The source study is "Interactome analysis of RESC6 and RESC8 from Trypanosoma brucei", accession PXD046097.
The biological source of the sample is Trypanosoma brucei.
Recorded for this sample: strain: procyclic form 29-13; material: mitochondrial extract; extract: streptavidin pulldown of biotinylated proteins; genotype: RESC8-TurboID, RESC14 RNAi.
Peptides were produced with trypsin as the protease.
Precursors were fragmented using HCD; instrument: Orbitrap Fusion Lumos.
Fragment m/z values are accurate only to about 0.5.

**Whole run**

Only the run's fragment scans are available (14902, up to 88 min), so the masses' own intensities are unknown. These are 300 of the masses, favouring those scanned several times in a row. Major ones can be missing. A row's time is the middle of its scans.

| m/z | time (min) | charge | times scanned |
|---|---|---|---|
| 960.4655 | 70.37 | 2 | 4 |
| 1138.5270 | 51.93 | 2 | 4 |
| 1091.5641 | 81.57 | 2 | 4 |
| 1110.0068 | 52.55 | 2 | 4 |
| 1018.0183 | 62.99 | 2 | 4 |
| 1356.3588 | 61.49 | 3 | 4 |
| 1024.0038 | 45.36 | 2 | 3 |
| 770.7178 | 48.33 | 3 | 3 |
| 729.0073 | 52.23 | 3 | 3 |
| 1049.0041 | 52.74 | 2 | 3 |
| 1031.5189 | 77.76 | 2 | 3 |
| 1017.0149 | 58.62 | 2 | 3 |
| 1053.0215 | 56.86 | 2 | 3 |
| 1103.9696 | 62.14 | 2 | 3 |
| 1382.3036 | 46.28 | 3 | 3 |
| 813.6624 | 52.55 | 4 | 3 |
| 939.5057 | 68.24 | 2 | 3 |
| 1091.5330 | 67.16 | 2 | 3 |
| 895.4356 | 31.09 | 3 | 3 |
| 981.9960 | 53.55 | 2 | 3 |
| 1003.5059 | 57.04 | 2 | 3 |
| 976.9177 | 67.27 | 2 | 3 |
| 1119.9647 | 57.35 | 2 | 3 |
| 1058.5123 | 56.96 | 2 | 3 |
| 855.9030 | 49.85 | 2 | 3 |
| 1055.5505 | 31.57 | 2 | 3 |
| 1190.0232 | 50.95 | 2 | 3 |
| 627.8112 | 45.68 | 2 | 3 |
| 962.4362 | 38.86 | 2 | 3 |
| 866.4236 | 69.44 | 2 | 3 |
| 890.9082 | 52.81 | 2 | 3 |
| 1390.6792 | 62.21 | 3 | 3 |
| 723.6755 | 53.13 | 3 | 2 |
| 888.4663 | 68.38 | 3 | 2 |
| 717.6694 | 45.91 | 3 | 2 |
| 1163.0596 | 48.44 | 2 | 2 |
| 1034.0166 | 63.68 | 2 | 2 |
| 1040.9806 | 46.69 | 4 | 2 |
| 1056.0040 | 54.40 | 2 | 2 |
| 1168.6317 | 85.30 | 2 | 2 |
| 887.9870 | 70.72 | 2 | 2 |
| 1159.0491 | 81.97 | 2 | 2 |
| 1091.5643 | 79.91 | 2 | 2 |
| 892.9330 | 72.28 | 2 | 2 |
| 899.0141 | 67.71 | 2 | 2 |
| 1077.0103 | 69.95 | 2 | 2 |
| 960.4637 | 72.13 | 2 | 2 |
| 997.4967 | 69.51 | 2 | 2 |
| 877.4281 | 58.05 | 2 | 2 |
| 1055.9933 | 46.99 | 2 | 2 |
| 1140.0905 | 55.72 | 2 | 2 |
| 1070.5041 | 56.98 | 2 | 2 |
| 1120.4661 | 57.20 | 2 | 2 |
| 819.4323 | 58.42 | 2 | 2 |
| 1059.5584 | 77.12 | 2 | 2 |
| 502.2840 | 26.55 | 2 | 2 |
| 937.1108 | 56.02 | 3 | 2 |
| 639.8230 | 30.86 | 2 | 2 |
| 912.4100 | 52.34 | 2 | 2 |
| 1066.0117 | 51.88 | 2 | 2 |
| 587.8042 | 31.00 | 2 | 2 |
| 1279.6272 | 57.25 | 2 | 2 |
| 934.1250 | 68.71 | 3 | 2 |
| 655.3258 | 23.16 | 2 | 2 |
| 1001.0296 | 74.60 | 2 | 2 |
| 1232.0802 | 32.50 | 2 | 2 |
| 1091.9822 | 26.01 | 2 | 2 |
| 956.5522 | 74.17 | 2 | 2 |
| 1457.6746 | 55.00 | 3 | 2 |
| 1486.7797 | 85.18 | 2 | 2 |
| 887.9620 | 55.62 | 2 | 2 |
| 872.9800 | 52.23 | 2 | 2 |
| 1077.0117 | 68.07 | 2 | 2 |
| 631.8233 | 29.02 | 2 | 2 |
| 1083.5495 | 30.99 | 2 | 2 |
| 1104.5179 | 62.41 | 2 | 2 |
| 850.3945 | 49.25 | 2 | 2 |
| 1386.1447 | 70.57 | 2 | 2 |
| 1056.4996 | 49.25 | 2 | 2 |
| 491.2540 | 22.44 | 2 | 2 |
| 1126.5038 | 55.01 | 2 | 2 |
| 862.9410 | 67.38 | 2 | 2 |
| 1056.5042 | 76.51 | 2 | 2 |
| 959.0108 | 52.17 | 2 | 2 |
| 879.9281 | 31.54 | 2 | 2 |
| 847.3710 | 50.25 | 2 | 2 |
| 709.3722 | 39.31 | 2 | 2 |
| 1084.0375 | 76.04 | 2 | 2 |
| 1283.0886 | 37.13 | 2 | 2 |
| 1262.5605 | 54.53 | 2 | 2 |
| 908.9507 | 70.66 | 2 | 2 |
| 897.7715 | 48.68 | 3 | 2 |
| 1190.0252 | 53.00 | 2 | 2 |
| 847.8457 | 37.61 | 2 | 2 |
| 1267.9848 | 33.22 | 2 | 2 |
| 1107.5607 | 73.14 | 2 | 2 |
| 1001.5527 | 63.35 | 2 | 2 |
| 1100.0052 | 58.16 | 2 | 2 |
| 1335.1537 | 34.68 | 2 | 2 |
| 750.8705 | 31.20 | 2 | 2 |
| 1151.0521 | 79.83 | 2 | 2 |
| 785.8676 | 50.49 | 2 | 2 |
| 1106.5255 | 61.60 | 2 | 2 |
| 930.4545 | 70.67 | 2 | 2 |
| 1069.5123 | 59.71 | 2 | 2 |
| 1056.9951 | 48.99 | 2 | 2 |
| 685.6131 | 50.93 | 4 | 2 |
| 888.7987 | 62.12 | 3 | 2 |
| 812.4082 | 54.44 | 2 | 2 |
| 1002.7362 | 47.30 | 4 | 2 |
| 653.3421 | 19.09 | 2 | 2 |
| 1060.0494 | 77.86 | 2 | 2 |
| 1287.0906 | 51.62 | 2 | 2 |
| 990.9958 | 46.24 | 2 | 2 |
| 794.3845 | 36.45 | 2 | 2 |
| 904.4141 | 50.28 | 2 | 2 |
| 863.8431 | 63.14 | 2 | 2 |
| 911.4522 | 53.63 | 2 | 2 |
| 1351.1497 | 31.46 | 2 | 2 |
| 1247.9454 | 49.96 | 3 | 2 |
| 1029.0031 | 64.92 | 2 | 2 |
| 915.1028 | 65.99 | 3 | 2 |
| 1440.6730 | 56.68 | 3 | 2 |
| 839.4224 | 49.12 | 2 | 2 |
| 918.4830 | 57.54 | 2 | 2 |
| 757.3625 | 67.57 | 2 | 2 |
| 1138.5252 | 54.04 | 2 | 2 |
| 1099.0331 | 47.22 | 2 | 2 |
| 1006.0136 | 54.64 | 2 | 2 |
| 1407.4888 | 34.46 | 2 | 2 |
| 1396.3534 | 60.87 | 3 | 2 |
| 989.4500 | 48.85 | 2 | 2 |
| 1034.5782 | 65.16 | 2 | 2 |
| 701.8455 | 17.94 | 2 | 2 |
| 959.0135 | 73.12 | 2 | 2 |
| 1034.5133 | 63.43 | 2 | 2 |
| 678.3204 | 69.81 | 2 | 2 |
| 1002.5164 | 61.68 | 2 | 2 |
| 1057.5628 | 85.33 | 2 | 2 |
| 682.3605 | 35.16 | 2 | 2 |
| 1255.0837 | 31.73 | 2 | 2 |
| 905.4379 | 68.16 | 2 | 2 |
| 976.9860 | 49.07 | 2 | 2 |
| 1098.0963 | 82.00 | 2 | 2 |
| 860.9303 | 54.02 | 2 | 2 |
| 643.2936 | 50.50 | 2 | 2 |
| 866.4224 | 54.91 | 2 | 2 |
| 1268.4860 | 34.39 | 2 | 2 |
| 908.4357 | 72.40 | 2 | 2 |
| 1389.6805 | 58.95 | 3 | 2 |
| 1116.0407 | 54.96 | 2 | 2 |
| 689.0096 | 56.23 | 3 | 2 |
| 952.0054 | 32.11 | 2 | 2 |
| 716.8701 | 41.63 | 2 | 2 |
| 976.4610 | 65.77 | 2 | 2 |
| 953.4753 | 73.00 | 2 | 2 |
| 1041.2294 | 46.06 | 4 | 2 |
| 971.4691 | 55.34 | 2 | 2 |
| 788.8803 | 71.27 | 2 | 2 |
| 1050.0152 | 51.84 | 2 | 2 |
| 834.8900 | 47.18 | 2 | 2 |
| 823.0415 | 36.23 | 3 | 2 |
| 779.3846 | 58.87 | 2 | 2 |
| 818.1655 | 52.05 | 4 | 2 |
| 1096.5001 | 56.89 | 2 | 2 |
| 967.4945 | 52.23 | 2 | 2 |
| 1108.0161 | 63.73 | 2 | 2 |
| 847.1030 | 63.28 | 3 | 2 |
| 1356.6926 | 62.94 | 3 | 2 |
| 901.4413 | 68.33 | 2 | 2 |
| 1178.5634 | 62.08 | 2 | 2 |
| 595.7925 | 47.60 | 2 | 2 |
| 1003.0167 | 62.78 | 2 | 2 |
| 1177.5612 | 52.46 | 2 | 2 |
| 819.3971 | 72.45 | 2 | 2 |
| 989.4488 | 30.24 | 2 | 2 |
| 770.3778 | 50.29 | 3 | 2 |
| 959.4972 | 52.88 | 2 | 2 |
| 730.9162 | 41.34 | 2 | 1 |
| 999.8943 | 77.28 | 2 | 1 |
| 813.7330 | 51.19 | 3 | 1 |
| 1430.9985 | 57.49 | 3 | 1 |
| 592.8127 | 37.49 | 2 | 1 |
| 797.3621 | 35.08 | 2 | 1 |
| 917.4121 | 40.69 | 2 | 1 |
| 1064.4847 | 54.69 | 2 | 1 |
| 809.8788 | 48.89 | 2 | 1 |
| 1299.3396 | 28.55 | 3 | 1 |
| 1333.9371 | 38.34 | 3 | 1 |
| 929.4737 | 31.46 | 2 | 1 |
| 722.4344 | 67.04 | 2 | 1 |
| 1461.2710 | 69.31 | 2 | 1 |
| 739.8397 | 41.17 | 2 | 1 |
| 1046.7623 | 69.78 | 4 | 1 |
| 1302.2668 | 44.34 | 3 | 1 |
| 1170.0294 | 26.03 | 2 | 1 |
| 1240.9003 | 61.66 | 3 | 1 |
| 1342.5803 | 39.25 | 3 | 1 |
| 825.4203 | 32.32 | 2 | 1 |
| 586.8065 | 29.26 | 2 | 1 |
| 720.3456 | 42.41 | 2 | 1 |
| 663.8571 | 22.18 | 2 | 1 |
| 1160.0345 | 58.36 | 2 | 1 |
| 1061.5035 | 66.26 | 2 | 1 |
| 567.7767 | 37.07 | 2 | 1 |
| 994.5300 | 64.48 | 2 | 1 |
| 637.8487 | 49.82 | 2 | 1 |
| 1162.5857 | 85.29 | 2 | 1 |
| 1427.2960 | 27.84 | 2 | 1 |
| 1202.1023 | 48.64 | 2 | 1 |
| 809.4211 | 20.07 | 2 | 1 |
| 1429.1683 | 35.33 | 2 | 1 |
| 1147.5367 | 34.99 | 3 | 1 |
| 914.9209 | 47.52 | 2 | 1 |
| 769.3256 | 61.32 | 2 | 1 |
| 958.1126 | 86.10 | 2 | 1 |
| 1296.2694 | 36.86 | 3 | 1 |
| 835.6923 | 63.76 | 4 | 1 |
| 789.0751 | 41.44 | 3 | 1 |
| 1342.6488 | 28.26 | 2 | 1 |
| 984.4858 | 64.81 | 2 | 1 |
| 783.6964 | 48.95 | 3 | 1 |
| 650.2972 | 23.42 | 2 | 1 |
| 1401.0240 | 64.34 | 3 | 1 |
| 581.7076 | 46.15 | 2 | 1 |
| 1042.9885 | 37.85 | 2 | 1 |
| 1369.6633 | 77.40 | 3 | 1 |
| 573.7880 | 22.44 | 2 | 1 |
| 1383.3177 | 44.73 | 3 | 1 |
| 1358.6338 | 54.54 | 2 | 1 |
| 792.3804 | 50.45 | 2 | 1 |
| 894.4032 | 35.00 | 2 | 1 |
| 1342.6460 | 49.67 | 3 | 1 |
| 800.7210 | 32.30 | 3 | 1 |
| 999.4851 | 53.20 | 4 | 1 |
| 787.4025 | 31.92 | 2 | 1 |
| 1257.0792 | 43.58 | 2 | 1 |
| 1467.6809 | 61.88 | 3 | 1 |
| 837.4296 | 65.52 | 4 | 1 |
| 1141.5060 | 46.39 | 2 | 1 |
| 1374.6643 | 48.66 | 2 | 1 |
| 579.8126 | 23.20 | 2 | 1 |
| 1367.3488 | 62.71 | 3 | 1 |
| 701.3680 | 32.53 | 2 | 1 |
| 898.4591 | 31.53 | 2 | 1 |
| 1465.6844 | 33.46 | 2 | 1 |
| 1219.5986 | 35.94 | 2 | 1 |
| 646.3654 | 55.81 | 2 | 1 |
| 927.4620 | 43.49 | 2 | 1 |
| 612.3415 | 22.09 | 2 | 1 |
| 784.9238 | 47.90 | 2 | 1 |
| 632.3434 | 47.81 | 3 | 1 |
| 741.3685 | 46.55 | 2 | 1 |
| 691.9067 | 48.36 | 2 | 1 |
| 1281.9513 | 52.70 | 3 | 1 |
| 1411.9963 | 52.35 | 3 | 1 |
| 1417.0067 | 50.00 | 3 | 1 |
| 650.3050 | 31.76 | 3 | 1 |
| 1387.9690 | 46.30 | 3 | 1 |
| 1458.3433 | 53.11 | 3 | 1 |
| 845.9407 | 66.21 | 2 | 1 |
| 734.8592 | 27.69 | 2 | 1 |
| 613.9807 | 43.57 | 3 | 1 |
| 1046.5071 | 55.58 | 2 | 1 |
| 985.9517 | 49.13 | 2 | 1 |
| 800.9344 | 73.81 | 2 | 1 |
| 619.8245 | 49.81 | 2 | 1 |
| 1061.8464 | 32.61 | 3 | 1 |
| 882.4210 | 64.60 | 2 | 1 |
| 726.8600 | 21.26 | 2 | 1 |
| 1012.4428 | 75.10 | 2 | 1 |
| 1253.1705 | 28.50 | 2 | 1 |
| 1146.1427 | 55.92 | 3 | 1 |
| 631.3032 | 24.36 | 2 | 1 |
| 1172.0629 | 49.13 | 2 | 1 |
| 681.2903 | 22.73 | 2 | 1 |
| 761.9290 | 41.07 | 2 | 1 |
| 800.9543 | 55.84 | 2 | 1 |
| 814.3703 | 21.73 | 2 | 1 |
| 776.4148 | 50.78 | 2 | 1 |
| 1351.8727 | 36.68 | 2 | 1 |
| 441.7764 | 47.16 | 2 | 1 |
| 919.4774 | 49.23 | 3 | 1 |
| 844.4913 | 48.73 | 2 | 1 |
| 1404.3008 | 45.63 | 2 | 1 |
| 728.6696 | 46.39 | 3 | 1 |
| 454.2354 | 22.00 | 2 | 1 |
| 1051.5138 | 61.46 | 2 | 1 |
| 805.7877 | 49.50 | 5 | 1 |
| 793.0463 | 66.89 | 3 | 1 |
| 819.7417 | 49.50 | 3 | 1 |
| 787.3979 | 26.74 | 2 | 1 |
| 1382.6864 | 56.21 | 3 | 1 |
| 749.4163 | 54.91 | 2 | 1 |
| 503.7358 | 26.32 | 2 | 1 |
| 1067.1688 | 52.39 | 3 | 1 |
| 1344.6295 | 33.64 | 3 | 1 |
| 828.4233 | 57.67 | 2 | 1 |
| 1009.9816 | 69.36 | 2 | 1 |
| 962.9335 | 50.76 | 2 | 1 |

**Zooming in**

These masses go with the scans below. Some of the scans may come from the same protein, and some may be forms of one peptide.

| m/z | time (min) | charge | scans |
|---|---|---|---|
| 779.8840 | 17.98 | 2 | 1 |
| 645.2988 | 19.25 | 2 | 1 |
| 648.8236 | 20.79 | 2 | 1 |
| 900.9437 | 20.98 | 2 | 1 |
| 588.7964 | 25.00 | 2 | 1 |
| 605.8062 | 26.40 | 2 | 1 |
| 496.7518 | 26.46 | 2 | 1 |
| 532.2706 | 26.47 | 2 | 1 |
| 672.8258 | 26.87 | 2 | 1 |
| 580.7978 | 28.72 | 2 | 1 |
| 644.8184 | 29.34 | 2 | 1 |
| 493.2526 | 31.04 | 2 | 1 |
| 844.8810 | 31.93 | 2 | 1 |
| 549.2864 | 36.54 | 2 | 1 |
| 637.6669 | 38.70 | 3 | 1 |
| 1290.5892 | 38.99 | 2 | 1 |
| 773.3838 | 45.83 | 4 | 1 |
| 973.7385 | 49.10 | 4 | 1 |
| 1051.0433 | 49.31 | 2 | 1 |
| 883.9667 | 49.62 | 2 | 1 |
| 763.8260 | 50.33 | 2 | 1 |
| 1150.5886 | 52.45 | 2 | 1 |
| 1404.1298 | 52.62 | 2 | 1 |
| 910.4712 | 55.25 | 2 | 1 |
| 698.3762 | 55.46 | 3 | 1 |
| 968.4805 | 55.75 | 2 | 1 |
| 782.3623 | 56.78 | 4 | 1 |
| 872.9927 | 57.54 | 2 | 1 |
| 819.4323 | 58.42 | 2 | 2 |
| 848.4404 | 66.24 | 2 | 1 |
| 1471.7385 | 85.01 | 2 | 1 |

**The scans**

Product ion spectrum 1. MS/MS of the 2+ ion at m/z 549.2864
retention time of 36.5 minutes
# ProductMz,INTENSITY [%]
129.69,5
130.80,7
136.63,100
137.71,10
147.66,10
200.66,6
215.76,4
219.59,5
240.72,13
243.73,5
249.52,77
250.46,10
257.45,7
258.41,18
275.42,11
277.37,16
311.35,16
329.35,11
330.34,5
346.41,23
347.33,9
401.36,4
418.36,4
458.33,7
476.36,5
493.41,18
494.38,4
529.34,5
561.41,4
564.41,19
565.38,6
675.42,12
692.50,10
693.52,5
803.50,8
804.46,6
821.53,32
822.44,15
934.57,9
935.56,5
Shortlist:
  YLEQAFAQK, very high, 99%
From: Acetyl-CoA carboxylase, putative (Tb08.10K10.720, Q57YR7)
What each peak is: 275.42 is y2, 346.41 is y3, 493.41 is y4, 564.41 is y5, 692.50 is y6, 821.53 is y7, 934.57 is y8, 277.37 is b2, 329.35 is y3-NH3, 476.36 is y4-NH3, 675.42 is y6-NH3, 803.50 is y7-H2O, 494.38 is y4 isotope, 565.38 is y5 isotope, 693.52 is y6 isotope, 822.44 is y7 isotope, 935.56 is y8 isotope

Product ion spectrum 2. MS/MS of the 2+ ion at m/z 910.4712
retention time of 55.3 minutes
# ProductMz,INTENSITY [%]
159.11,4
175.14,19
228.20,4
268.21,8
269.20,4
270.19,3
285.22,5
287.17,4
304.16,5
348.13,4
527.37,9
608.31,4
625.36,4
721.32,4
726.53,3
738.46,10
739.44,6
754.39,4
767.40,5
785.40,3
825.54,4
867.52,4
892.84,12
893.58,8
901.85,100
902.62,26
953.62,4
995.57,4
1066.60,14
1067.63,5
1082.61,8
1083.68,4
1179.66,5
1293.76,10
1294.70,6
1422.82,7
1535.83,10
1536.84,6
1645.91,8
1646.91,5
Shortlist:
  QRIENIAQELSSFER, very high, 99%
From: Uncharacterized protein (Tb11.47.0024, Q387C7)
What each peak is: 175.14 is y1, 304.16 is y2, 625.36 is y5, 738.46 is y6, 867.52 is y7, 995.57 is y8, 1066.60 is y9, 1179.66 is y10, 1293.76 is y11, 1422.82 is y12, 1535.83 is y13, 285.22 is b2, 527.37 is b4, 754.39 is b6, 825.54 is b7, 953.62 is b8, 1082.61 is b9, 1645.91 is b14, 287.17 is y2-NH3, 608.31 is y5-NH3, 721.32 is y6-NH3, 268.21 is b2-NH3, 726.53 is a6, 901.85 is prec-H2O^2+, 739.44 is y6 isotope, 1067.63 is y9 isotope, 1083.68 is b9 isotope, 1294.70 is y11 isotope, 1536.84 is y13 isotope, 1646.91 is b14 isotope

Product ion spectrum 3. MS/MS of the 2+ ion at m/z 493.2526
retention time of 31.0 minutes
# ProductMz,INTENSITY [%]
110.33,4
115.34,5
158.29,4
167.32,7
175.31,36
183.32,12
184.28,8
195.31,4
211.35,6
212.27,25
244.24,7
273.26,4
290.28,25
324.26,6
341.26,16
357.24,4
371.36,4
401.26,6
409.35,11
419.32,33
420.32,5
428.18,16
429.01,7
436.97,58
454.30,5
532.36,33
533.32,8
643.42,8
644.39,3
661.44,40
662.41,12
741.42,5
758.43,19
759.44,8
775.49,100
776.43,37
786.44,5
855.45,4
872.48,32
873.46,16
Shortlist:
  LPNELEDR, very high, 99%
From: Reiske iron-sulfur protein, mitochondrial (Tb09.211.4700, Q38D40)
What each peak is: 175.31 is y1, 290.28 is y2, 419.32 is y3, 532.36 is y4, 661.44 is y5, 775.49 is y6, 872.48 is y7, 436.97 is y7^2+, 211.35 is b2, 454.30 is b4, 158.29 is y1-NH3, 273.26 is y2-NH3, 401.26 is y3-H2O, 643.42 is y5-H2O, 758.43 is y6-NH3, 855.45 is y7-NH3, 183.32 is a2, 420.32 is y3 isotope, 533.32 is y4 isotope, 662.41 is y5 isotope, 759.44 is y6-NH3 isotope, 776.43 is y6 isotope, 873.46 is y7 isotope

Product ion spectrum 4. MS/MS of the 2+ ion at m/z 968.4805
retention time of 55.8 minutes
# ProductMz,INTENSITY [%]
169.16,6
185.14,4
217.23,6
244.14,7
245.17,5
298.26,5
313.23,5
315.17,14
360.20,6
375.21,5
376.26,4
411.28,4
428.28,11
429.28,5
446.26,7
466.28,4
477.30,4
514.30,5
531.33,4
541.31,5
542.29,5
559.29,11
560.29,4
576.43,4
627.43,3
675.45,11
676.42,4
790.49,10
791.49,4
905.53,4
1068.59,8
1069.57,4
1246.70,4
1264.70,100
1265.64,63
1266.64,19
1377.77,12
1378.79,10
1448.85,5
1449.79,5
Shortlist:
  LMDQALPVYDDVVTGSGR, very high, 99%
From: Cytochrome-c oxidase (Tb10.70.2320, Q38BB3)
What each peak is: 376.26 is y4, 477.30 is y5, 576.43 is y6, 675.45 is y7, 790.49 is y8, 905.53 is y9, 1068.59 is y10, 1264.70 is y12, 1377.77 is y13, 1448.85 is y14, 245.17 is b2, 360.20 is b3, 559.29 is b5, 1246.70 is y12-H2O, 541.31 is b5-H2O, 217.23 is a2, 531.33 is a5, 560.29 is b5 isotope, 676.42 is y7 isotope, 791.49 is y8 isotope, 1069.57 is y10 isotope, 1265.64 is y12 isotope, 1378.79 is y13 isotope, 1449.79 is y14 isotope

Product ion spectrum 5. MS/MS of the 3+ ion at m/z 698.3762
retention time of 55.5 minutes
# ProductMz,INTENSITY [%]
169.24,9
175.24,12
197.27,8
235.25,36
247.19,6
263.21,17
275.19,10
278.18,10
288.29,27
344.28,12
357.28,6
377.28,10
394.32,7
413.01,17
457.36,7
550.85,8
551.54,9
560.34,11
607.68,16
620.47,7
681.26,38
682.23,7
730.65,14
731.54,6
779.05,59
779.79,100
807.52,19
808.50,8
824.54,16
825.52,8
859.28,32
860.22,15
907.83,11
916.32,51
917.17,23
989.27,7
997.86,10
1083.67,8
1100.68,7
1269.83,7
Shortlist:
  VYNC(cam)PVFIYIPPRGELR, very high, 99%
From: Acetyl-CoA carboxylase, putative (Tb08.10K10.720, Q57YR7)
What each peak is: 175.24 is y1, 288.29 is y2, 824.54 is y7, 413.01 is y7^2+, 1100.68 is y9, 550.85 is y9^2+, 607.68 is y10^2+, 681.26 is y11^2+, 730.65 is y12^2+, 779.05 is y13^2+, 859.28 is y14^2+, 916.32 is y15^2+, 997.86 is y16^2+, 263.21 is b2, 377.28 is b3, 1269.83 is b10, 457.36 is y4-NH3, 807.52 is y7-NH3, 1083.67 is y9-NH3, 235.25 is a2, 808.50 is y7-NH3 isotope, 825.52 is y7 isotope

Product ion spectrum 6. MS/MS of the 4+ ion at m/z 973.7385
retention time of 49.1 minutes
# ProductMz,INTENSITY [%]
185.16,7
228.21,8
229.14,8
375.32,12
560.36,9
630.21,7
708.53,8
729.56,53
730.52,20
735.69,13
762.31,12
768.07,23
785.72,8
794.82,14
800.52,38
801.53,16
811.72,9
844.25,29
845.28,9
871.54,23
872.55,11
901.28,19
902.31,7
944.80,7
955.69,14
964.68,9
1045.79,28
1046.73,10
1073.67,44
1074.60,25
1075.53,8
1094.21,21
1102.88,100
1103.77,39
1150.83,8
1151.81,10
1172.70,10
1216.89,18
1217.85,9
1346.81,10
Shortlist:
  IIC(cam)GTHGAGIVAHQTAVNSSDNPMLSSVTTAAPAADLSR picked at isotope +1, low, 60%
  IIC(cam)GTHGAGIVAHQTAVN(deam)SSDNPMLSSVTTAAPAADLSR, very low, 10%
  IIC(cam)GTHGAGIVAHQTAVNSSDN(deam)PMLSSVTTAAPAADLSR, very low, 10%
  anything else, very low, 20%
From: Uncharacterized protein (Tb11.47.0024, Q387C7), if the peptide is right
What each peak is (first sequence): 375.32 is y3, 729.56 is y7, 800.52 is y8, 871.54 is y9, 1073.67 is y11, 1172.70 is y12, 1346.81 is y14, 1150.83 is b12, 708.53 is b14^2+, 794.82 is b16^2+, 844.25 is b17^2+, 944.80 is b19^2+, 1045.79 is b21^2+, 735.69 is b22^3+, 768.07 is b23^3+, 1216.89 is b24^2+, 811.72 is b24^3+, 1102.88 is b22^2+ or y22^2+, 730.52 is y7 isotope, 801.53 is y8 isotope, 872.55 is y9 isotope, 1074.60 is y11 isotope

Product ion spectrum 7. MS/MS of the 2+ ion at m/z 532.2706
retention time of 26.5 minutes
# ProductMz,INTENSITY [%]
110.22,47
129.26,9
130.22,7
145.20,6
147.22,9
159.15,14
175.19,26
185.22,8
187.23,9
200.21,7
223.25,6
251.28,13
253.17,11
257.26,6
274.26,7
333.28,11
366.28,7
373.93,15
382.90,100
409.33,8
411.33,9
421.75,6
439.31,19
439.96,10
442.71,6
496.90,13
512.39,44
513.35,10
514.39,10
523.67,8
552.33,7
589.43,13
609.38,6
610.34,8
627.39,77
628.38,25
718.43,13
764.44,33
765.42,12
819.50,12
Shortlist:
  ADLHDTHVR, very high, 99%
From: Acetyl-CoA carboxylase, putative (Tb08.10K10.720, Q57YR7)
What each peak is: 175.19 is y1, 274.26 is y2, 411.33 is y3, 512.39 is y4, 627.39 is y5, 764.44 is y6, 382.90 is y6^2+, 439.31 is y7^2+, 496.90 is y8^2+, 187.23 is b2, 552.33 is b5, 257.26 is y2-NH3, 609.38 is y5-H2O, 610.34 is y5-NH3, 373.93 is y6-H2O^2+, 159.15 is a2, 409.33 is a4, 110.22 is H immonium, 513.35 is y4 isotope, 628.38 is y5 isotope, 765.42 is y6 isotope

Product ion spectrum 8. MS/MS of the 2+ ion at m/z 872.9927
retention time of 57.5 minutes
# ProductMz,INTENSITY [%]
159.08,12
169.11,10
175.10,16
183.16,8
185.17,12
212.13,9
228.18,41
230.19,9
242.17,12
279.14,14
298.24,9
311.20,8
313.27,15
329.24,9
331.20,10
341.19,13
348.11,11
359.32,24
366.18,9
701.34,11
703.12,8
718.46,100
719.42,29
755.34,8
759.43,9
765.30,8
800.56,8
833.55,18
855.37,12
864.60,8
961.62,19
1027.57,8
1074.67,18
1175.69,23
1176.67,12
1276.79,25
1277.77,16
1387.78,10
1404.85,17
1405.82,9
Shortlist:
  AGVIQTTLKDPFDALR, high, 90%
From: Uncharacterized protein (Tb11.47.0024, Q387C7)
What each peak is: 175.10 is y1, 359.32 is y3, 718.46 is y6, 833.55 is y7, 961.62 is y8, 1074.67 is y9, 1175.69 is y10, 1276.79 is y11, 1404.85 is y12, 703.12 is y12^2+, 759.43 is y13^2+, 228.18 is b3, 341.19 is b4, 1027.57 is b10, 701.34 is y6-NH3, 1387.78 is y12-NH3, 313.27 is a4, 719.42 is y6 isotope, 1176.67 is y10 isotope, 1277.77 is y11 isotope, 1405.82 is y12 isotope

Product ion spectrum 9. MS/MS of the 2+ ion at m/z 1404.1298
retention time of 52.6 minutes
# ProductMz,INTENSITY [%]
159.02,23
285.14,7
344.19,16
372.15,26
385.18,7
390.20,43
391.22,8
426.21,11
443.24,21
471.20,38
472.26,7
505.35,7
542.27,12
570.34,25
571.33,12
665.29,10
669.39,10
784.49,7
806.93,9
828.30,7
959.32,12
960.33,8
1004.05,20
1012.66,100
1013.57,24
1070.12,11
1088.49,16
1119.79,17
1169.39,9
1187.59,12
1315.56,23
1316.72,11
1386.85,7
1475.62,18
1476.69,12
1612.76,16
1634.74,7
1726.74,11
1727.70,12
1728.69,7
Shortlist:
  GGAWVVVDPSINHC(cam)GAVEMYC(cam)DGSAR, very high, 99%
From: Acetyl-CoA carboxylase, putative (Tb08.10K10.720, Q57YR7)
What each peak is: 390.20 is y4, 505.35 is y5, 665.29 is y6, 828.30 is y7, 959.32 is y8, 1088.49 is y9, 1187.59 is y10, 1315.56 is y12, 1475.62 is y13, 1612.76 is y14, 806.93 is y14^2+, 1726.74 is y15, 1012.66 is y18^2+, 1070.12 is y19^2+, 1119.79 is y20^2+, 372.15 is b4, 471.20 is b5, 570.34 is b6, 669.39 is b7, 784.49 is b8, 344.19 is a4, 443.24 is a5, 542.27 is a6, 1169.39 is y21^2+ or y10-H2O, 159.02 is W immonium, 391.22 is y4 isotope, 472.26 is b5 isotope, 571.33 is b6 isotope, 960.33 is y8 isotope, 1316.72 is y12 isotope, 1476.69 is y13 isotope, 1727.70 is y15 isotope

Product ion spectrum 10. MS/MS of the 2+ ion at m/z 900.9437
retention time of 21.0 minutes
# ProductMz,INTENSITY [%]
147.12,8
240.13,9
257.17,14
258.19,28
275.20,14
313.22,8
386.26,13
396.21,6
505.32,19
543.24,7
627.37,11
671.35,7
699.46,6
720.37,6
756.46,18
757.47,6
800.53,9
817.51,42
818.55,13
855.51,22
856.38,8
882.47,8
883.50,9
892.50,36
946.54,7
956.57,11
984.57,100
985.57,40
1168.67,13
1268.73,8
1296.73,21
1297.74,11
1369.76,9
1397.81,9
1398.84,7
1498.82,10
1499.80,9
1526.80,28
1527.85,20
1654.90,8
Shortlist:
  INQRDEVEPSQTEQK, very high, 99%
From: Uncharacterized protein (Tb05.26K5.220, Q57ZW9)
What each peak is: 147.12 is y1, 275.20 is y2, 505.32 is y4, 720.37 is y6, 817.51 is y7, 946.54 is y8, 627.37 is b5, 756.46 is b6, 855.51 is b7, 984.57 is b8, 1168.67 is b10, 1296.73 is b11, 1397.81 is b12, 699.46 is b12^2+, 1526.80 is b13, 1654.90 is b14, 257.17 is y2-H2O, 258.19 is y2-NH3, 386.26 is y3-H2O, 800.53 is y7-NH3, 956.57 is a8, 1268.73 is a11, 1369.76 is a12, 1498.82 is a13, 757.47 is b6 isotope, 818.55 is y7 isotope, 856.38 is b7 isotope, 985.57 is b8 isotope, 1297.74 is b11 isotope, 1398.84 is b12 isotope, 1527.85 is b13 isotope

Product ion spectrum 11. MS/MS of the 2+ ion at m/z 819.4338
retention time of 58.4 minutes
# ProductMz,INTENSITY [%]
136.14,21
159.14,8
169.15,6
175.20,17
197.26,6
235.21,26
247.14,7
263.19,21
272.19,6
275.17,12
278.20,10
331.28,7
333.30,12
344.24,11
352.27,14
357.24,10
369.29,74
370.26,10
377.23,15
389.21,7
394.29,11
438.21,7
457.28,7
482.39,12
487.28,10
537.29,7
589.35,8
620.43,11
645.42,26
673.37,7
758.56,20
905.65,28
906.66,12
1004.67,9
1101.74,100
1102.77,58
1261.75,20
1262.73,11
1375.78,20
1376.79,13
Against scan 5, the neutral mass is about 455.25 Da lighter. Recurring here: scan 5's b2, b3 and y1. Shifted by that mass: that scan's y7 to 369.29 (y3 here), y9 to 645.42 (y5 here).
Shortlist:
  VYNC(cam)PVFIYIPPR, very high, 99%
From: Acetyl-CoA carboxylase, putative (Tb08.10K10.720, Q57YR7)
What each peak is: 175.20 is y1, 272.19 is y2, 369.29 is y3, 482.39 is y4, 645.42 is y5, 758.56 is y6, 905.65 is y7, 1004.67 is y8, 1101.74 is y9, 1261.75 is y10, 1375.78 is y11, 263.19 is b2, 377.23 is b3, 537.29 is b4, 352.27 is y3-NH3, 235.21 is a2, 136.14 is Y immonium, 370.26 is y3 isotope, 906.66 is y7 isotope, 1102.77 is y9 isotope, 1262.73 is y10 isotope, 1376.79 is y11 isotope

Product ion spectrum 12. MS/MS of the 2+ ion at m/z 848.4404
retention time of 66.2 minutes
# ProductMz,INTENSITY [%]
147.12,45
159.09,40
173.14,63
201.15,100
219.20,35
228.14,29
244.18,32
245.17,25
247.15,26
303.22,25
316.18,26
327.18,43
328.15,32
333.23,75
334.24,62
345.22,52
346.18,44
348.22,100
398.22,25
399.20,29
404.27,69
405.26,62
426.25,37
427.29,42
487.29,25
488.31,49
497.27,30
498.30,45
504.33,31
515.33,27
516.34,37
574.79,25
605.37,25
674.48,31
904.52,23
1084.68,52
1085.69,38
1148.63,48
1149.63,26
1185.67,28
Shortlist:
  SLFVTPM(ox)ETWLEVK, very high, 99%
From: Uncharacterized protein (Tb11.47.0024, Q387C7)
What each peak is: 147.12 is y1, 488.31 is y4, 674.48 is y5, 904.52 is y7, 1148.63 is y9, 574.79 is y9^2+, 201.15 is b2, 348.22 is b3, 228.14 is y2-H2O, 173.14 is a2, 159.09 is W immonium, 1149.63 is y9 isotope

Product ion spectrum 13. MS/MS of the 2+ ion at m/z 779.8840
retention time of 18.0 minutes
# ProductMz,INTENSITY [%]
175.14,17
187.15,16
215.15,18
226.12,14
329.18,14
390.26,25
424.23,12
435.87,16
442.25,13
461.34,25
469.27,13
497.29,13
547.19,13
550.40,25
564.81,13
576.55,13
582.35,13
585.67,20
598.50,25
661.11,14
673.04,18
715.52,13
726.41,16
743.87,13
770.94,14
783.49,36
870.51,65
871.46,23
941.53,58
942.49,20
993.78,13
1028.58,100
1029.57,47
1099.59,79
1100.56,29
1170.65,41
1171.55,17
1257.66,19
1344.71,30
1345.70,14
Shortlist:
  LTSSAASASGQHASQR, very high, 99%
From: CH-like domain-containing protein (Tb08.29H22.870, Q57VY9)
What each peak is: 175.14 is y1, 390.26 is y3, 461.34 is y4, 598.50 is y5, 726.41 is y6, 783.49 is y7, 870.51 is y8, 435.87 is y8^2+, 941.53 is y9, 1028.58 is y10, 1099.59 is y11, 550.40 is y11^2+, 1170.65 is y12, 1257.66 is y13, 1344.71 is y14, 673.04 is y14^2+, 215.15 is b2, 442.25 is b5-H2O, 187.15 is a2, 770.94 is prec-H2O^2+, 871.46 is y8 isotope, 942.49 is y9 isotope, 1029.57 is y10 isotope, 1100.56 is y11 isotope, 1171.55 is y12 isotope, 1345.70 is y14 isotope

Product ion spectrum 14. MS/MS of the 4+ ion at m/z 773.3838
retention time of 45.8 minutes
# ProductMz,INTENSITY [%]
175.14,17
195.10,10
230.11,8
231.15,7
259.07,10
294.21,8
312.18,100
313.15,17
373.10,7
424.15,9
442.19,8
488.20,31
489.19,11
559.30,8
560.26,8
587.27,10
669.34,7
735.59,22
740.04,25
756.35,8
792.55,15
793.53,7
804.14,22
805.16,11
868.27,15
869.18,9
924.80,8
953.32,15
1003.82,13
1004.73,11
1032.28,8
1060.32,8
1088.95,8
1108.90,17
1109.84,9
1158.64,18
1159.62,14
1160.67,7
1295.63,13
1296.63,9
Shortlist:
  QM(ox)NDVLGTPLSALKHPETDEARFPDHR, high, 90%
From: Reiske iron-sulfur protein, mitochondrial (Tb09.211.4700, Q38D40)
What each peak is: 175.14 is y1, 312.18 is y2, 735.59 is y12^2+, 804.14 is y13^2+, 868.27 is y14^2+, 1003.82 is y17^2+, 669.34 is y17^3+, 1060.32 is y18^2+, 1108.90 is y19^2+, 294.21 is y2-H2O, 259.07 is b2-NH3, 373.10 is b3-NH3, 488.20 is b4-NH3, 756.35 is b7-H2O, 924.80 is y15^2+ or b17^2+, 489.19 is b4-NH3 isotope

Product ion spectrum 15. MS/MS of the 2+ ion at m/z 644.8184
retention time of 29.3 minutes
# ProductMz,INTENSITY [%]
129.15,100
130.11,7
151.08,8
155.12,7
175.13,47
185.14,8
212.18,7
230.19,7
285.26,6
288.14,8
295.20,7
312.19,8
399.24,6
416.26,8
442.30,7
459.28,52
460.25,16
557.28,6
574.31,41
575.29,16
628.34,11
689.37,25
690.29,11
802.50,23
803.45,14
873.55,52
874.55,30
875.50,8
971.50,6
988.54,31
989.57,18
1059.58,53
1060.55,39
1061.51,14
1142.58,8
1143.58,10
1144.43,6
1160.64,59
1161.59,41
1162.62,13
Shortlist:
  KTADALDDFHR, very high, 99%
From: Acetyl-CoA carboxylase, putative (Tb08.10K10.720, Q57YR7)
What each peak is: 175.13 is y1, 312.19 is y2, 459.28 is y3, 574.31 is y4, 689.37 is y5, 802.50 is y6, 873.55 is y7, 988.54 is y8, 1059.58 is y9, 1160.64 is y10, 230.19 is b2, 416.26 is b4, 295.20 is y2-NH3, 442.30 is y3-NH3, 557.28 is y4-NH3, 971.50 is y8-NH3, 1142.58 is y10-H2O, 1143.58 is y10-NH3, 212.18 is b2-H2O, 399.24 is b4-NH3, 460.25 is y3 isotope, 575.29 is y4 isotope, 690.29 is y5 isotope, 803.45 is y6 isotope, 874.55 is y7 isotope, 989.57 is y8 isotope, 1060.55 is y9 isotope, 1144.43 is y10-NH3 isotope, 1161.59 is y10 isotope

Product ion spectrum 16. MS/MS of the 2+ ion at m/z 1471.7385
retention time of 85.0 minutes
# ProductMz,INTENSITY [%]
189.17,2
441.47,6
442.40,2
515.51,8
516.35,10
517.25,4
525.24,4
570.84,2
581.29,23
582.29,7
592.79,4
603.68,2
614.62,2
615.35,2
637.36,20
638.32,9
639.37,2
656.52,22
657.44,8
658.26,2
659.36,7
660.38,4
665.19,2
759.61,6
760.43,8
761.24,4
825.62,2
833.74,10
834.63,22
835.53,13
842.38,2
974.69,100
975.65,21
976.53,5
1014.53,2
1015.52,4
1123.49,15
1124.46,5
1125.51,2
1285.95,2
Shortlist: no peptide assigned

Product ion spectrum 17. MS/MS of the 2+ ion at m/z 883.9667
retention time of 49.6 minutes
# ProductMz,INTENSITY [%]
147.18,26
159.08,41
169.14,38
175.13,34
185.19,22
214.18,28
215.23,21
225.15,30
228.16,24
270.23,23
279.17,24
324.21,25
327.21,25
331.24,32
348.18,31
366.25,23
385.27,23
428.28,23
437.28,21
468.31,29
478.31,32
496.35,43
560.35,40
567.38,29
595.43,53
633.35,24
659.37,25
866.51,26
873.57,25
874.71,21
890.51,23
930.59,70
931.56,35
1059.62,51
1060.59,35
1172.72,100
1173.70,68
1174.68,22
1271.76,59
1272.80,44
Shortlist:
  SAISHVLEGPC(cam)ILSQR, high, 90%
From: Uncharacterized protein (Tb07.8P12.850, Q57TZ8)
What each peak is: 175.13 is y1, 873.57 is y7, 930.59 is y8, 1059.62 is y9, 1172.72 is y10, 1271.76 is y11, 159.08 is b2, 496.35 is b5, 595.43 is b6, 478.31 is b5-H2O, 331.24 is a4, 468.31 is a5, 567.38 is a6, 866.51 is a9, 931.56 is y8 isotope, 1060.59 is y9 isotope, 1173.70 is y10 isotope, 1272.80 is y11 isotope

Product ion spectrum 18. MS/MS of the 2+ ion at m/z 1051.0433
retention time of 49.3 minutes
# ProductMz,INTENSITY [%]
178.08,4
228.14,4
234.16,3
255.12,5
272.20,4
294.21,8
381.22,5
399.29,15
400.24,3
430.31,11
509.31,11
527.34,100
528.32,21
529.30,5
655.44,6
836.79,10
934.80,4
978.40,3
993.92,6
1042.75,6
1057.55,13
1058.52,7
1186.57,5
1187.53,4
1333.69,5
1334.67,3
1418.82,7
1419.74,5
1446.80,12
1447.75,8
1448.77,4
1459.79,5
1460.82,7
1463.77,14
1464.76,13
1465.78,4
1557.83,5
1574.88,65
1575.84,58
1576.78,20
Shortlist:
  DRPVNSWSDEFLKPPVSK, very high, 99%
From: Reiske iron-sulfur protein, mitochondrial (Tb09.211.4700, Q38D40)
What each peak is: 234.16 is y2, 430.31 is y4, 527.34 is y5, 655.44 is y6, 272.20 is b2, 1057.55 is b9, 1186.57 is b10, 1333.69 is b11, 1446.80 is b12, 1574.88 is b13, 836.79 is b14^2+, 509.31 is y5-H2O, 255.12 is b2-NH3, 1557.83 is b13-NH3, 1418.82 is a12, 528.32 is y5 isotope, 1058.52 is b9 isotope, 1187.53 is b10 isotope, 1334.67 is b11 isotope, 1447.75 is b12 isotope, 1575.84 is b13 isotope

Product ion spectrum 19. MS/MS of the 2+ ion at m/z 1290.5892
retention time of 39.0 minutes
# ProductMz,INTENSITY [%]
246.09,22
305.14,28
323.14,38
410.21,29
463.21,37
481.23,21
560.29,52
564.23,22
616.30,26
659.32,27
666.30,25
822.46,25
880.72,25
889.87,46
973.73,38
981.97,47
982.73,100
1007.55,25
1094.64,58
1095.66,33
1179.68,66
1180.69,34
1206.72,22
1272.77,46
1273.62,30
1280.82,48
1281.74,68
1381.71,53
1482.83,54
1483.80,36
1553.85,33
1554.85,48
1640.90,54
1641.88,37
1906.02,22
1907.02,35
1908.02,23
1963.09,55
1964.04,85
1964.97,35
Shortlist: unknown

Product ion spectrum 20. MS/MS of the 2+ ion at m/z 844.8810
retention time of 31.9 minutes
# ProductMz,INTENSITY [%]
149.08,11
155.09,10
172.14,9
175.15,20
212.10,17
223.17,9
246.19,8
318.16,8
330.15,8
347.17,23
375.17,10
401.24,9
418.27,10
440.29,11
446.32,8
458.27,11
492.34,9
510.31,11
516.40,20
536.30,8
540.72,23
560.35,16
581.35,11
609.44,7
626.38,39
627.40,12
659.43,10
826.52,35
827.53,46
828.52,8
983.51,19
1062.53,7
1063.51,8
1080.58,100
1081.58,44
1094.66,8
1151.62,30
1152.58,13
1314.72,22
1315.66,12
Shortlist:
  GPGYYAPPMEGEHQR, very high, 99%
From: Uncharacterized protein (Tb11.02.3180, Q385L8)
What each peak is: 175.15 is y1, 440.29 is y3, 626.38 is y5, 983.51 is y8, 492.34 is y8^2+, 1080.58 is y9, 540.72 is y9^2+, 1151.62 is y10, 1314.72 is y11, 155.09 is b2, 212.10 is b3, 375.17 is b4, 1063.51 is b10, 1062.53 is y9-H2O, 347.17 is a4, 510.31 is a5, 581.35 is a6, 627.40 is y5 isotope, 1081.58 is y9 isotope, 1152.58 is y10 isotope, 1315.66 is y11 isotope

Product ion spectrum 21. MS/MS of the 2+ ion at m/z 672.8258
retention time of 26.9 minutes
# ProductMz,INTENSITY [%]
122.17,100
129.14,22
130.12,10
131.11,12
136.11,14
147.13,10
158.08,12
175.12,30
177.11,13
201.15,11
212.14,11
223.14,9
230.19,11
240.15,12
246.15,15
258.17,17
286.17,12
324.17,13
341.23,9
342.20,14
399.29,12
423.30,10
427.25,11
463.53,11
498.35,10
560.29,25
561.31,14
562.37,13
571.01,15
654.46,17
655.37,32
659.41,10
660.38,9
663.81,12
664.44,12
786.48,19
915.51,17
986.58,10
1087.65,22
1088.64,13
Shortlist:
  QETAENPATLDR, high, 90%
From: Uncharacterized protein (Tb10.61.0190, Q387Q6)
What each peak is: 175.12 is y1, 786.48 is y7, 915.51 is y8, 986.58 is y9, 1087.65 is y10, 258.17 is b2, 158.08 is y1-NH3, 240.15 is b2-H2O, 341.23 is b3-H2O, 342.20 is b3-NH3, 230.19 is a2, 655.37 is b6-H2O or y6-NH3, 663.81 is prec-H2O^2+, 1088.64 is y10 isotope

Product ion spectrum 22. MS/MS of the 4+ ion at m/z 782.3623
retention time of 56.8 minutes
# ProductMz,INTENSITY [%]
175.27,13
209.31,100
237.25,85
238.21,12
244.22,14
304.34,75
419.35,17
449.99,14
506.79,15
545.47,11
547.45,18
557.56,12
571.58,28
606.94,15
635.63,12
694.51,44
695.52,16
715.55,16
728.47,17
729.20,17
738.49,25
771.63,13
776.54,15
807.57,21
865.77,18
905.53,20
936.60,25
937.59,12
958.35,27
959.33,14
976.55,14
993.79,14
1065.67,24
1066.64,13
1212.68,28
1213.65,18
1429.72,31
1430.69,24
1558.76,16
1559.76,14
Shortlist:
  HVPLHGEQNEAGEGLEGC(cam)FEELFKDER, very high, 99%
From: Acetyl-CoA carboxylase, putative (Tb08.10K10.720, Q57YR7)
What each peak is: 175.27 is y1, 304.34 is y2, 419.35 is y3, 547.45 is y4, 694.51 is y5, 807.57 is y6, 936.60 is y7, 1065.67 is y8, 1429.72 is y11, 715.55 is y11^2+, 1558.76 is y12, 993.79 is y17^2+, 237.25 is b2, 449.99 is b8^2+, 506.79 is b9^2+, 571.58 is b10^2+, 635.63 is b12^2+, 728.47 is b14^2+, 209.31 is a2, 606.94 is b11^2+ or y9^2+, 958.35 is y16^2+ or b18^2+, 1212.68 is y9 or b11, 695.52 is y5 isotope, 937.59 is y7 isotope, 1066.64 is y8 isotope, 1430.69 is y11 isotope, 1559.76 is y12 isotope

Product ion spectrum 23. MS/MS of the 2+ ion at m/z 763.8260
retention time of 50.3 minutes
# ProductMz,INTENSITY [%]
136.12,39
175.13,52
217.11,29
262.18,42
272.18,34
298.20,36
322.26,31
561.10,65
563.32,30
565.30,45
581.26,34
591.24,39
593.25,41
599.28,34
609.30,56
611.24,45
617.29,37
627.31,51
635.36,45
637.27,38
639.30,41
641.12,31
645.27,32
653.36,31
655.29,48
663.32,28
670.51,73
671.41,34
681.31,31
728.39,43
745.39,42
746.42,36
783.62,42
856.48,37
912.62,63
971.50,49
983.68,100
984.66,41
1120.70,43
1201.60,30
Shortlist:
  FNYMDQYNEFR, very high, 99%
From: superoxide dismutase (Tb11.01.7480, Q381K4)
What each peak is: 175.13 is y1, 322.26 is y2, 565.30 is y4, 728.39 is y5, 856.48 is y6, 971.50 is y7, 262.18 is b2, 136.12 is Y immonium

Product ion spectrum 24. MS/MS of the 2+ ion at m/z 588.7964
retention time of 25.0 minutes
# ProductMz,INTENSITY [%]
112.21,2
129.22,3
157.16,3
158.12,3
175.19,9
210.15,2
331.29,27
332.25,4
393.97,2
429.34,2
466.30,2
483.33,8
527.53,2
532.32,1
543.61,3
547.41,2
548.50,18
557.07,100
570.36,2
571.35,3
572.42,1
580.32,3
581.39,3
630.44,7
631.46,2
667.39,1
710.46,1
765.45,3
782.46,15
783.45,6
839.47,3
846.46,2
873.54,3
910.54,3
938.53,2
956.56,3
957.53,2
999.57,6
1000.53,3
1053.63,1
Shortlist:
  RM(ox)AGDLADGVR, high, 90%
From: Acetyl-CoA carboxylase, putative (Tb08.10K10.720, Q57YR7)
What each peak is: 175.19 is y1, 331.29 is y3, 630.44 is y6, 873.54 is y9, 547.41 is b5, 846.46 is b8, 157.16 is y1-H2O, 158.12 is y1-NH3, 129.22 is a1, 631.46 is y6 isotope

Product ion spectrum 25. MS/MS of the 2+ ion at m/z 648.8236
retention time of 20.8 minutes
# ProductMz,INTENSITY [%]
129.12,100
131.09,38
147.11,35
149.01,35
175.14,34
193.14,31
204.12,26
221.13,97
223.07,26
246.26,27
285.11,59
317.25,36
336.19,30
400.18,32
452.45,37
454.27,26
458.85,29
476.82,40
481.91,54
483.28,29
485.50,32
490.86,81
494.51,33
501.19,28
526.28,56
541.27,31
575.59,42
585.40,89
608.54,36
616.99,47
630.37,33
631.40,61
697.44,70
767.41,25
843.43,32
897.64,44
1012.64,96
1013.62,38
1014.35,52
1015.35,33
Shortlist:
  M(ox)HDTVGVSHAVK, very high, 99%
From: Uncharacterized protein (Tb11.01.6320, Q381W5)
What each peak is: 147.11 is y1, 246.26 is y2, 317.25 is y3, 454.27 is y4, 541.27 is y5, 697.44 is y7, 897.64 is y9, 1012.64 is y10, 575.59 is y11^2+, 285.11 is b2, 400.18 is b3, 501.19 is b4, 843.43 is b8, 490.86 is b9^2+, 526.28 is b10^2+, 129.12 is y1-H2O, 483.28 is b4-H2O, 1013.62 is y10 isotope

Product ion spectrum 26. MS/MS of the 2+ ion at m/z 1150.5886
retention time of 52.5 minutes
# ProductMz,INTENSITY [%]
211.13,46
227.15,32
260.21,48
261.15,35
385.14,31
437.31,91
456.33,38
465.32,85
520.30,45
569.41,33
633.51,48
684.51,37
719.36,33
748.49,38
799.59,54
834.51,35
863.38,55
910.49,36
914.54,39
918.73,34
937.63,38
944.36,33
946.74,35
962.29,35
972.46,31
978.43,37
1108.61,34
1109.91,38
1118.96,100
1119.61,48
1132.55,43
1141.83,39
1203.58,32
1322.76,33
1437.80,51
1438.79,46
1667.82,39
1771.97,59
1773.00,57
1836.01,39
Shortlist: unknown

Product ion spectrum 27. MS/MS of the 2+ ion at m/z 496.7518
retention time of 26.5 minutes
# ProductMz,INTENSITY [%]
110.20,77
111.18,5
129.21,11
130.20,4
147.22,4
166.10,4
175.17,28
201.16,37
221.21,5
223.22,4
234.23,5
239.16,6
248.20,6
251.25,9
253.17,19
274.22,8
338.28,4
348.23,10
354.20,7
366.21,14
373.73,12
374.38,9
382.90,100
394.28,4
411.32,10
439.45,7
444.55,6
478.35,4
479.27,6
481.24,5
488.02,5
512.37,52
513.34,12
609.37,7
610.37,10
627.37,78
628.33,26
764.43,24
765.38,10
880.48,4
Relative to scan 7, this peptide measures about 71.04 Da lighter. Recurring here: that scan's y1, y2, y3, y4, y5, y6, y6^2+ and y7^2+. Shifted by that mass: that scan's b5 to 481.24 (b4 here).
Shortlist:
  DLHDTHVR, very high, 99%
From: Acetyl-CoA carboxylase, putative (Tb08.10K10.720, Q57YR7)
What each peak is: 175.17 is y1, 274.22 is y2, 411.32 is y3, 512.37 is y4, 627.37 is y5, 764.43 is y6, 382.90 is y6^2+, 439.45 is y7^2+, 366.21 is b3, 481.24 is b4, 394.28 is y3-NH3, 609.37 is y5-H2O, 610.37 is y5-NH3, 373.73 is y6-H2O^2+, 348.23 is b3-H2O, 201.16 is a2, 338.28 is a3, 488.02 is prec-H2O^2+, 110.20 is H immonium, 513.34 is y4 isotope, 628.33 is y5 isotope, 765.38 is y6 isotope

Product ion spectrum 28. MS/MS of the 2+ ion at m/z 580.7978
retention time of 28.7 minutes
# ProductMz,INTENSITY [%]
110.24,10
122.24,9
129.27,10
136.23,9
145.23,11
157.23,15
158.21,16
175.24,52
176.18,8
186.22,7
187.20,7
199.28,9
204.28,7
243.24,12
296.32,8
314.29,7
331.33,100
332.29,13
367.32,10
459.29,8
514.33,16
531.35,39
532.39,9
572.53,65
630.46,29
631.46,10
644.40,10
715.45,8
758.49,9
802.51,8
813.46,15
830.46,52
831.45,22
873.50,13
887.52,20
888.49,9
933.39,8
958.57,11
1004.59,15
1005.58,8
Relative to scan 24, this peptide measures about 16.00 Da lighter. Shared peaks include scan 24's y1, y6 and y9. Shifted by that mass: scan 24's b5 to 531.35, b8 to 830.46.
Shortlist:
  RMAGDLADGVR, very high, 99%
From: Acetyl-CoA carboxylase, putative (Tb08.10K10.720, Q57YR7)
What each peak is: 175.24 is y1, 630.46 is y6, 873.50 is y9, 1004.59 is y10, 531.35 is b5, 644.40 is b6, 715.45 is b7, 830.46 is b8, 887.52 is b9, 157.23 is y1-H2O, 158.21 is y1-NH3, 314.29 is y3-NH3, 514.33 is b5-NH3, 813.46 is b8-NH3, 129.27 is a1, 958.57 is a10, 331.33 is y3 or a3, 532.39 is b5 isotope, 631.46 is y6 isotope, 831.45 is b8 isotope, 888.49 is b9 isotope, 1005.58 is y10 isotope

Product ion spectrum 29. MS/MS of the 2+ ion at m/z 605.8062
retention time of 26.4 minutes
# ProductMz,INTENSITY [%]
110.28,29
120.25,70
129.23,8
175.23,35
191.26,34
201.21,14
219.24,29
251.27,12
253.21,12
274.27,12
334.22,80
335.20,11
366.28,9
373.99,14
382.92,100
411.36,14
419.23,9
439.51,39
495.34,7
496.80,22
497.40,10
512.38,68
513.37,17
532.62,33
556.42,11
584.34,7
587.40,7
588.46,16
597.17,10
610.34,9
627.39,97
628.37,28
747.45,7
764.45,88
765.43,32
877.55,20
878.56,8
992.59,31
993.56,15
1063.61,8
Relative to scan 7, the neutral mass is about 147.07 Da heavier. Recurring here: scan 7's y2, y3, y4, y5, y6, y6^2+, y7^2+ and y8^2+. Moved by the same mass: that scan's b2 to 334.22 (b3 here).
Shortlist:
  FADLHDTHVR, very high, 99%
From: Acetyl-CoA carboxylase, putative (Tb08.10K10.720, Q57YR7)
What each peak is: 175.23 is y1, 274.27 is y2, 411.36 is y3, 512.38 is y4, 627.39 is y5, 764.45 is y6, 382.92 is y6^2+, 877.55 is y7, 439.51 is y7^2+, 992.59 is y8, 496.80 is y8^2+, 1063.61 is y9, 532.62 is y9^2+, 219.24 is b2, 334.22 is b3, 584.34 is b5, 495.34 is y4-NH3, 610.34 is y5-NH3, 747.45 is y6-NH3, 373.99 is y6-H2O^2+, 201.21 is b2-H2O, 191.26 is a2, 419.23 is a4, 597.17 is prec-H2O^2+, 110.28 is H immonium, 513.37 is y4 isotope, 628.37 is y5 isotope, 765.43 is y6 isotope, 878.56 is y7 isotope, 993.56 is y8 isotope

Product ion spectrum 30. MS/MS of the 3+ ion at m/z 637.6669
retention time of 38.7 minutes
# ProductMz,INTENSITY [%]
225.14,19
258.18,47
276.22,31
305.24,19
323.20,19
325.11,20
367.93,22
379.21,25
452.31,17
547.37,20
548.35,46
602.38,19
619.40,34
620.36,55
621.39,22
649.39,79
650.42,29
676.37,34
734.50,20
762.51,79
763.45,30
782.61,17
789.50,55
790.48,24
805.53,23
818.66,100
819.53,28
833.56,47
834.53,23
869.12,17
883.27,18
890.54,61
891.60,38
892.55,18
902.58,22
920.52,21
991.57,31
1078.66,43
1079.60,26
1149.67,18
Shortlist:
  IRYDTLASTTLERDEK, very high, 99%
From: Uncharacterized protein (Tb05.26K5.220, Q57ZW9)
What each peak is: 276.22 is y2, 547.37 is y4, 676.37 is y5, 789.50 is y6, 890.54 is y7, 991.57 is y8, 1078.66 is y9, 1149.67 is y10, 548.35 is b4, 649.39 is b5, 762.51 is b6, 833.56 is b7, 920.52 is b8, 818.66 is b14^2+, 883.27 is b15^2+, 258.18 is y2-H2O, 902.58 is b8-H2O, 734.50 is a6, 805.53 is a7, 650.42 is b5 isotope, 763.45 is b6 isotope, 790.48 is y6 isotope, 834.53 is b7 isotope, 891.60 is y7 isotope, 1079.60 is y9 isotope

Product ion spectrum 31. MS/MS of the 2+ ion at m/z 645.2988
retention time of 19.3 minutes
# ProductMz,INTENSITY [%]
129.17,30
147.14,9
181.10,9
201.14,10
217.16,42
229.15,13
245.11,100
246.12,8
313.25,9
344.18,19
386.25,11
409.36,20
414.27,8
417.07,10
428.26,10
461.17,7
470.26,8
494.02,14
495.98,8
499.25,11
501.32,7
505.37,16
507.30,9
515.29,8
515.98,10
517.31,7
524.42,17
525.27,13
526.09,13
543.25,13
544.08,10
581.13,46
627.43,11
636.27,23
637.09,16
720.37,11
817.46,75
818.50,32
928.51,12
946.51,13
Compared with scan 10, the neutral mass is about 511.29 Da lighter. Shared peaks include scan 10's y1, y4, y6, y7 and y8. Shifted by that mass: scan 10's b6 to 245.11 (b2 here), b7 to 344.18 (b3 here).
Shortlist:
  DEVEPSQTEQK, very high, 99%
From: Uncharacterized protein (Tb05.26K5.220, Q57ZW9)
What each peak is: 147.14 is y1, 505.37 is y4, 720.37 is y6, 817.46 is y7, 409.36 is y7^2+, 946.51 is y8, 245.11 is b2, 344.18 is b3, 129.17 is y1-H2O, 386.25 is y3-H2O, 928.51 is y8-H2O, 217.16 is a2, 636.27 is prec-H2O^2+, 818.50 is y7 isotope

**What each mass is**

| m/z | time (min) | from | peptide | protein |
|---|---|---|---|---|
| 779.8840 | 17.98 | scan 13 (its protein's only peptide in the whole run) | LTSSAASASGQHASQR | Tb08.29H22.870 (rests on one peptide) |
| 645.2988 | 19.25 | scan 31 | DEVEPSQTEQK | Tb05.26K5.220 |
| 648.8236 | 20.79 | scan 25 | M(ox)HDTVGVSHAVK | Uncharacterized protein (Q381W5) |
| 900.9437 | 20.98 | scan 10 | INQRDEVEPSQTEQK | Tb05.26K5.220 |
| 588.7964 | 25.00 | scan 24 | RM(ox)AGDLADGVR | Tb08.10K10.720 |
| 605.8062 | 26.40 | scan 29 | FADLHDTHVR | Tb08.10K10.720 |
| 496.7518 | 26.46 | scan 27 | DLHDTHVR | Tb08.10K10.720 |
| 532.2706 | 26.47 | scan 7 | ADLHDTHVR | Tb08.10K10.720 |
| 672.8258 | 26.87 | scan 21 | QETAENPATLDR | Uncharacterized protein (Q387Q6) |
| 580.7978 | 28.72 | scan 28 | RMAGDLADGVR | Tb08.10K10.720 |
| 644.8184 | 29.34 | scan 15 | KTADALDDFHR | Tb08.10K10.720 |
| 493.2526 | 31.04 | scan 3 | LPNELEDR | Reiske iron-sulfur protein, mitochondrial (Q38D40) |
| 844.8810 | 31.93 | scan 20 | GPGYYAPPMEGEHQR | Uncharacterized protein (Q385L8) |
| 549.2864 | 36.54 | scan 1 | YLEQAFAQK | Tb08.10K10.720 |
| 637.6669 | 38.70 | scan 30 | IRYDTLASTTLERDEK | Tb05.26K5.220 |
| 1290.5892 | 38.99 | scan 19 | unlabelled | - |
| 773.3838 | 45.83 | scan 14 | QM(ox)NDVLGTPLSALKHPETDEARFPDHR | Reiske iron-sulfur protein, mitochondrial (Q38D40) |
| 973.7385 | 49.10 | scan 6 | IIC(cam)GTHGAGIVAHQTAVNSSDNPMLSSVTTAAPAADLSR picked at isotope +1 (uncertain) | Uncharacterized protein (Q387C7), if the peptide is right |
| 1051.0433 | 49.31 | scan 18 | DRPVNSWSDEFLKPPVSK | Reiske iron-sulfur protein, mitochondrial (Q38D40) |
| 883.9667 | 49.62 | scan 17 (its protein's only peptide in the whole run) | SAISHVLEGPC(cam)ILSQR | Tb07.8P12.850 (rests on one peptide) |
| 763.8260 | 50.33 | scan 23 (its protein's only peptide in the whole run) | FNYMDQYNEFR | superoxide dismutase (Q381K4) (rests on one peptide) |
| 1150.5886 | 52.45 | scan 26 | unlabelled | - |
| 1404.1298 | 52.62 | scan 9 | GGAWVVVDPSINHC(cam)GAVEMYC(cam)DGSAR | Tb08.10K10.720 |
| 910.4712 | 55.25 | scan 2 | QRIENIAQELSSFER | Uncharacterized protein (Q387C7) |
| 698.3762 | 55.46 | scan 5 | VYNC(cam)PVFIYIPPRGELR | Tb08.10K10.720 |
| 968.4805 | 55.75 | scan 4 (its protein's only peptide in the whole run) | LMDQALPVYDDVVTGSGR | Cytochrome-c oxidase (Q38BB3) (rests on one peptide) |
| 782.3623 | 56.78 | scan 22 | HVPLHGEQNEAGEGLEGC(cam)FEELFKDER | Tb08.10K10.720 |
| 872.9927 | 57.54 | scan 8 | AGVIQTTLKDPFDALR | Uncharacterized protein (Q387C7) |
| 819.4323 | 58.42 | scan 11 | VYNC(cam)PVFIYIPPR | Tb08.10K10.720 |
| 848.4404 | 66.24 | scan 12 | SLFVTPM(ox)ETWLEVK | Uncharacterized protein (Q387C7) |
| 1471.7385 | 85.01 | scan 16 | unlabelled | - |

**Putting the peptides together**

- Scans 1, 5, 7, 9, 11, 15, 22, 24, 27, 28 and 29: 10 peptides of Acetyl-CoA carboxylase, putative (Tb08.10K10.720, Q57YR7). These scans cover residues 1877-1887, 1925-1967, 2023-2032, 2073-2092 and 2140-2166 of its 2181 residues.
- Scans 2, 8 and 12: 3 peptides of Uncharacterized protein (Tb11.47.0024, Q387C7). These scans cover residues 543-557, 615-630 and 828-841 of its 874 residues. Scan 6 may belong here too.
- Scans 3, 14 and 18: 3 peptides of Reiske iron-sulfur protein, mitochondrial (Tb09.211.4700, Q38D40). These scans cover residues 35-52, 122-129 and 203-229 of its 297 residues.
- Scans 10, 30 and 31: 3 peptides of Uncharacterized protein (Tb05.26K5.220, Q57ZW9). These scans cover residues 193-208 and 351-365 of its 370 residues.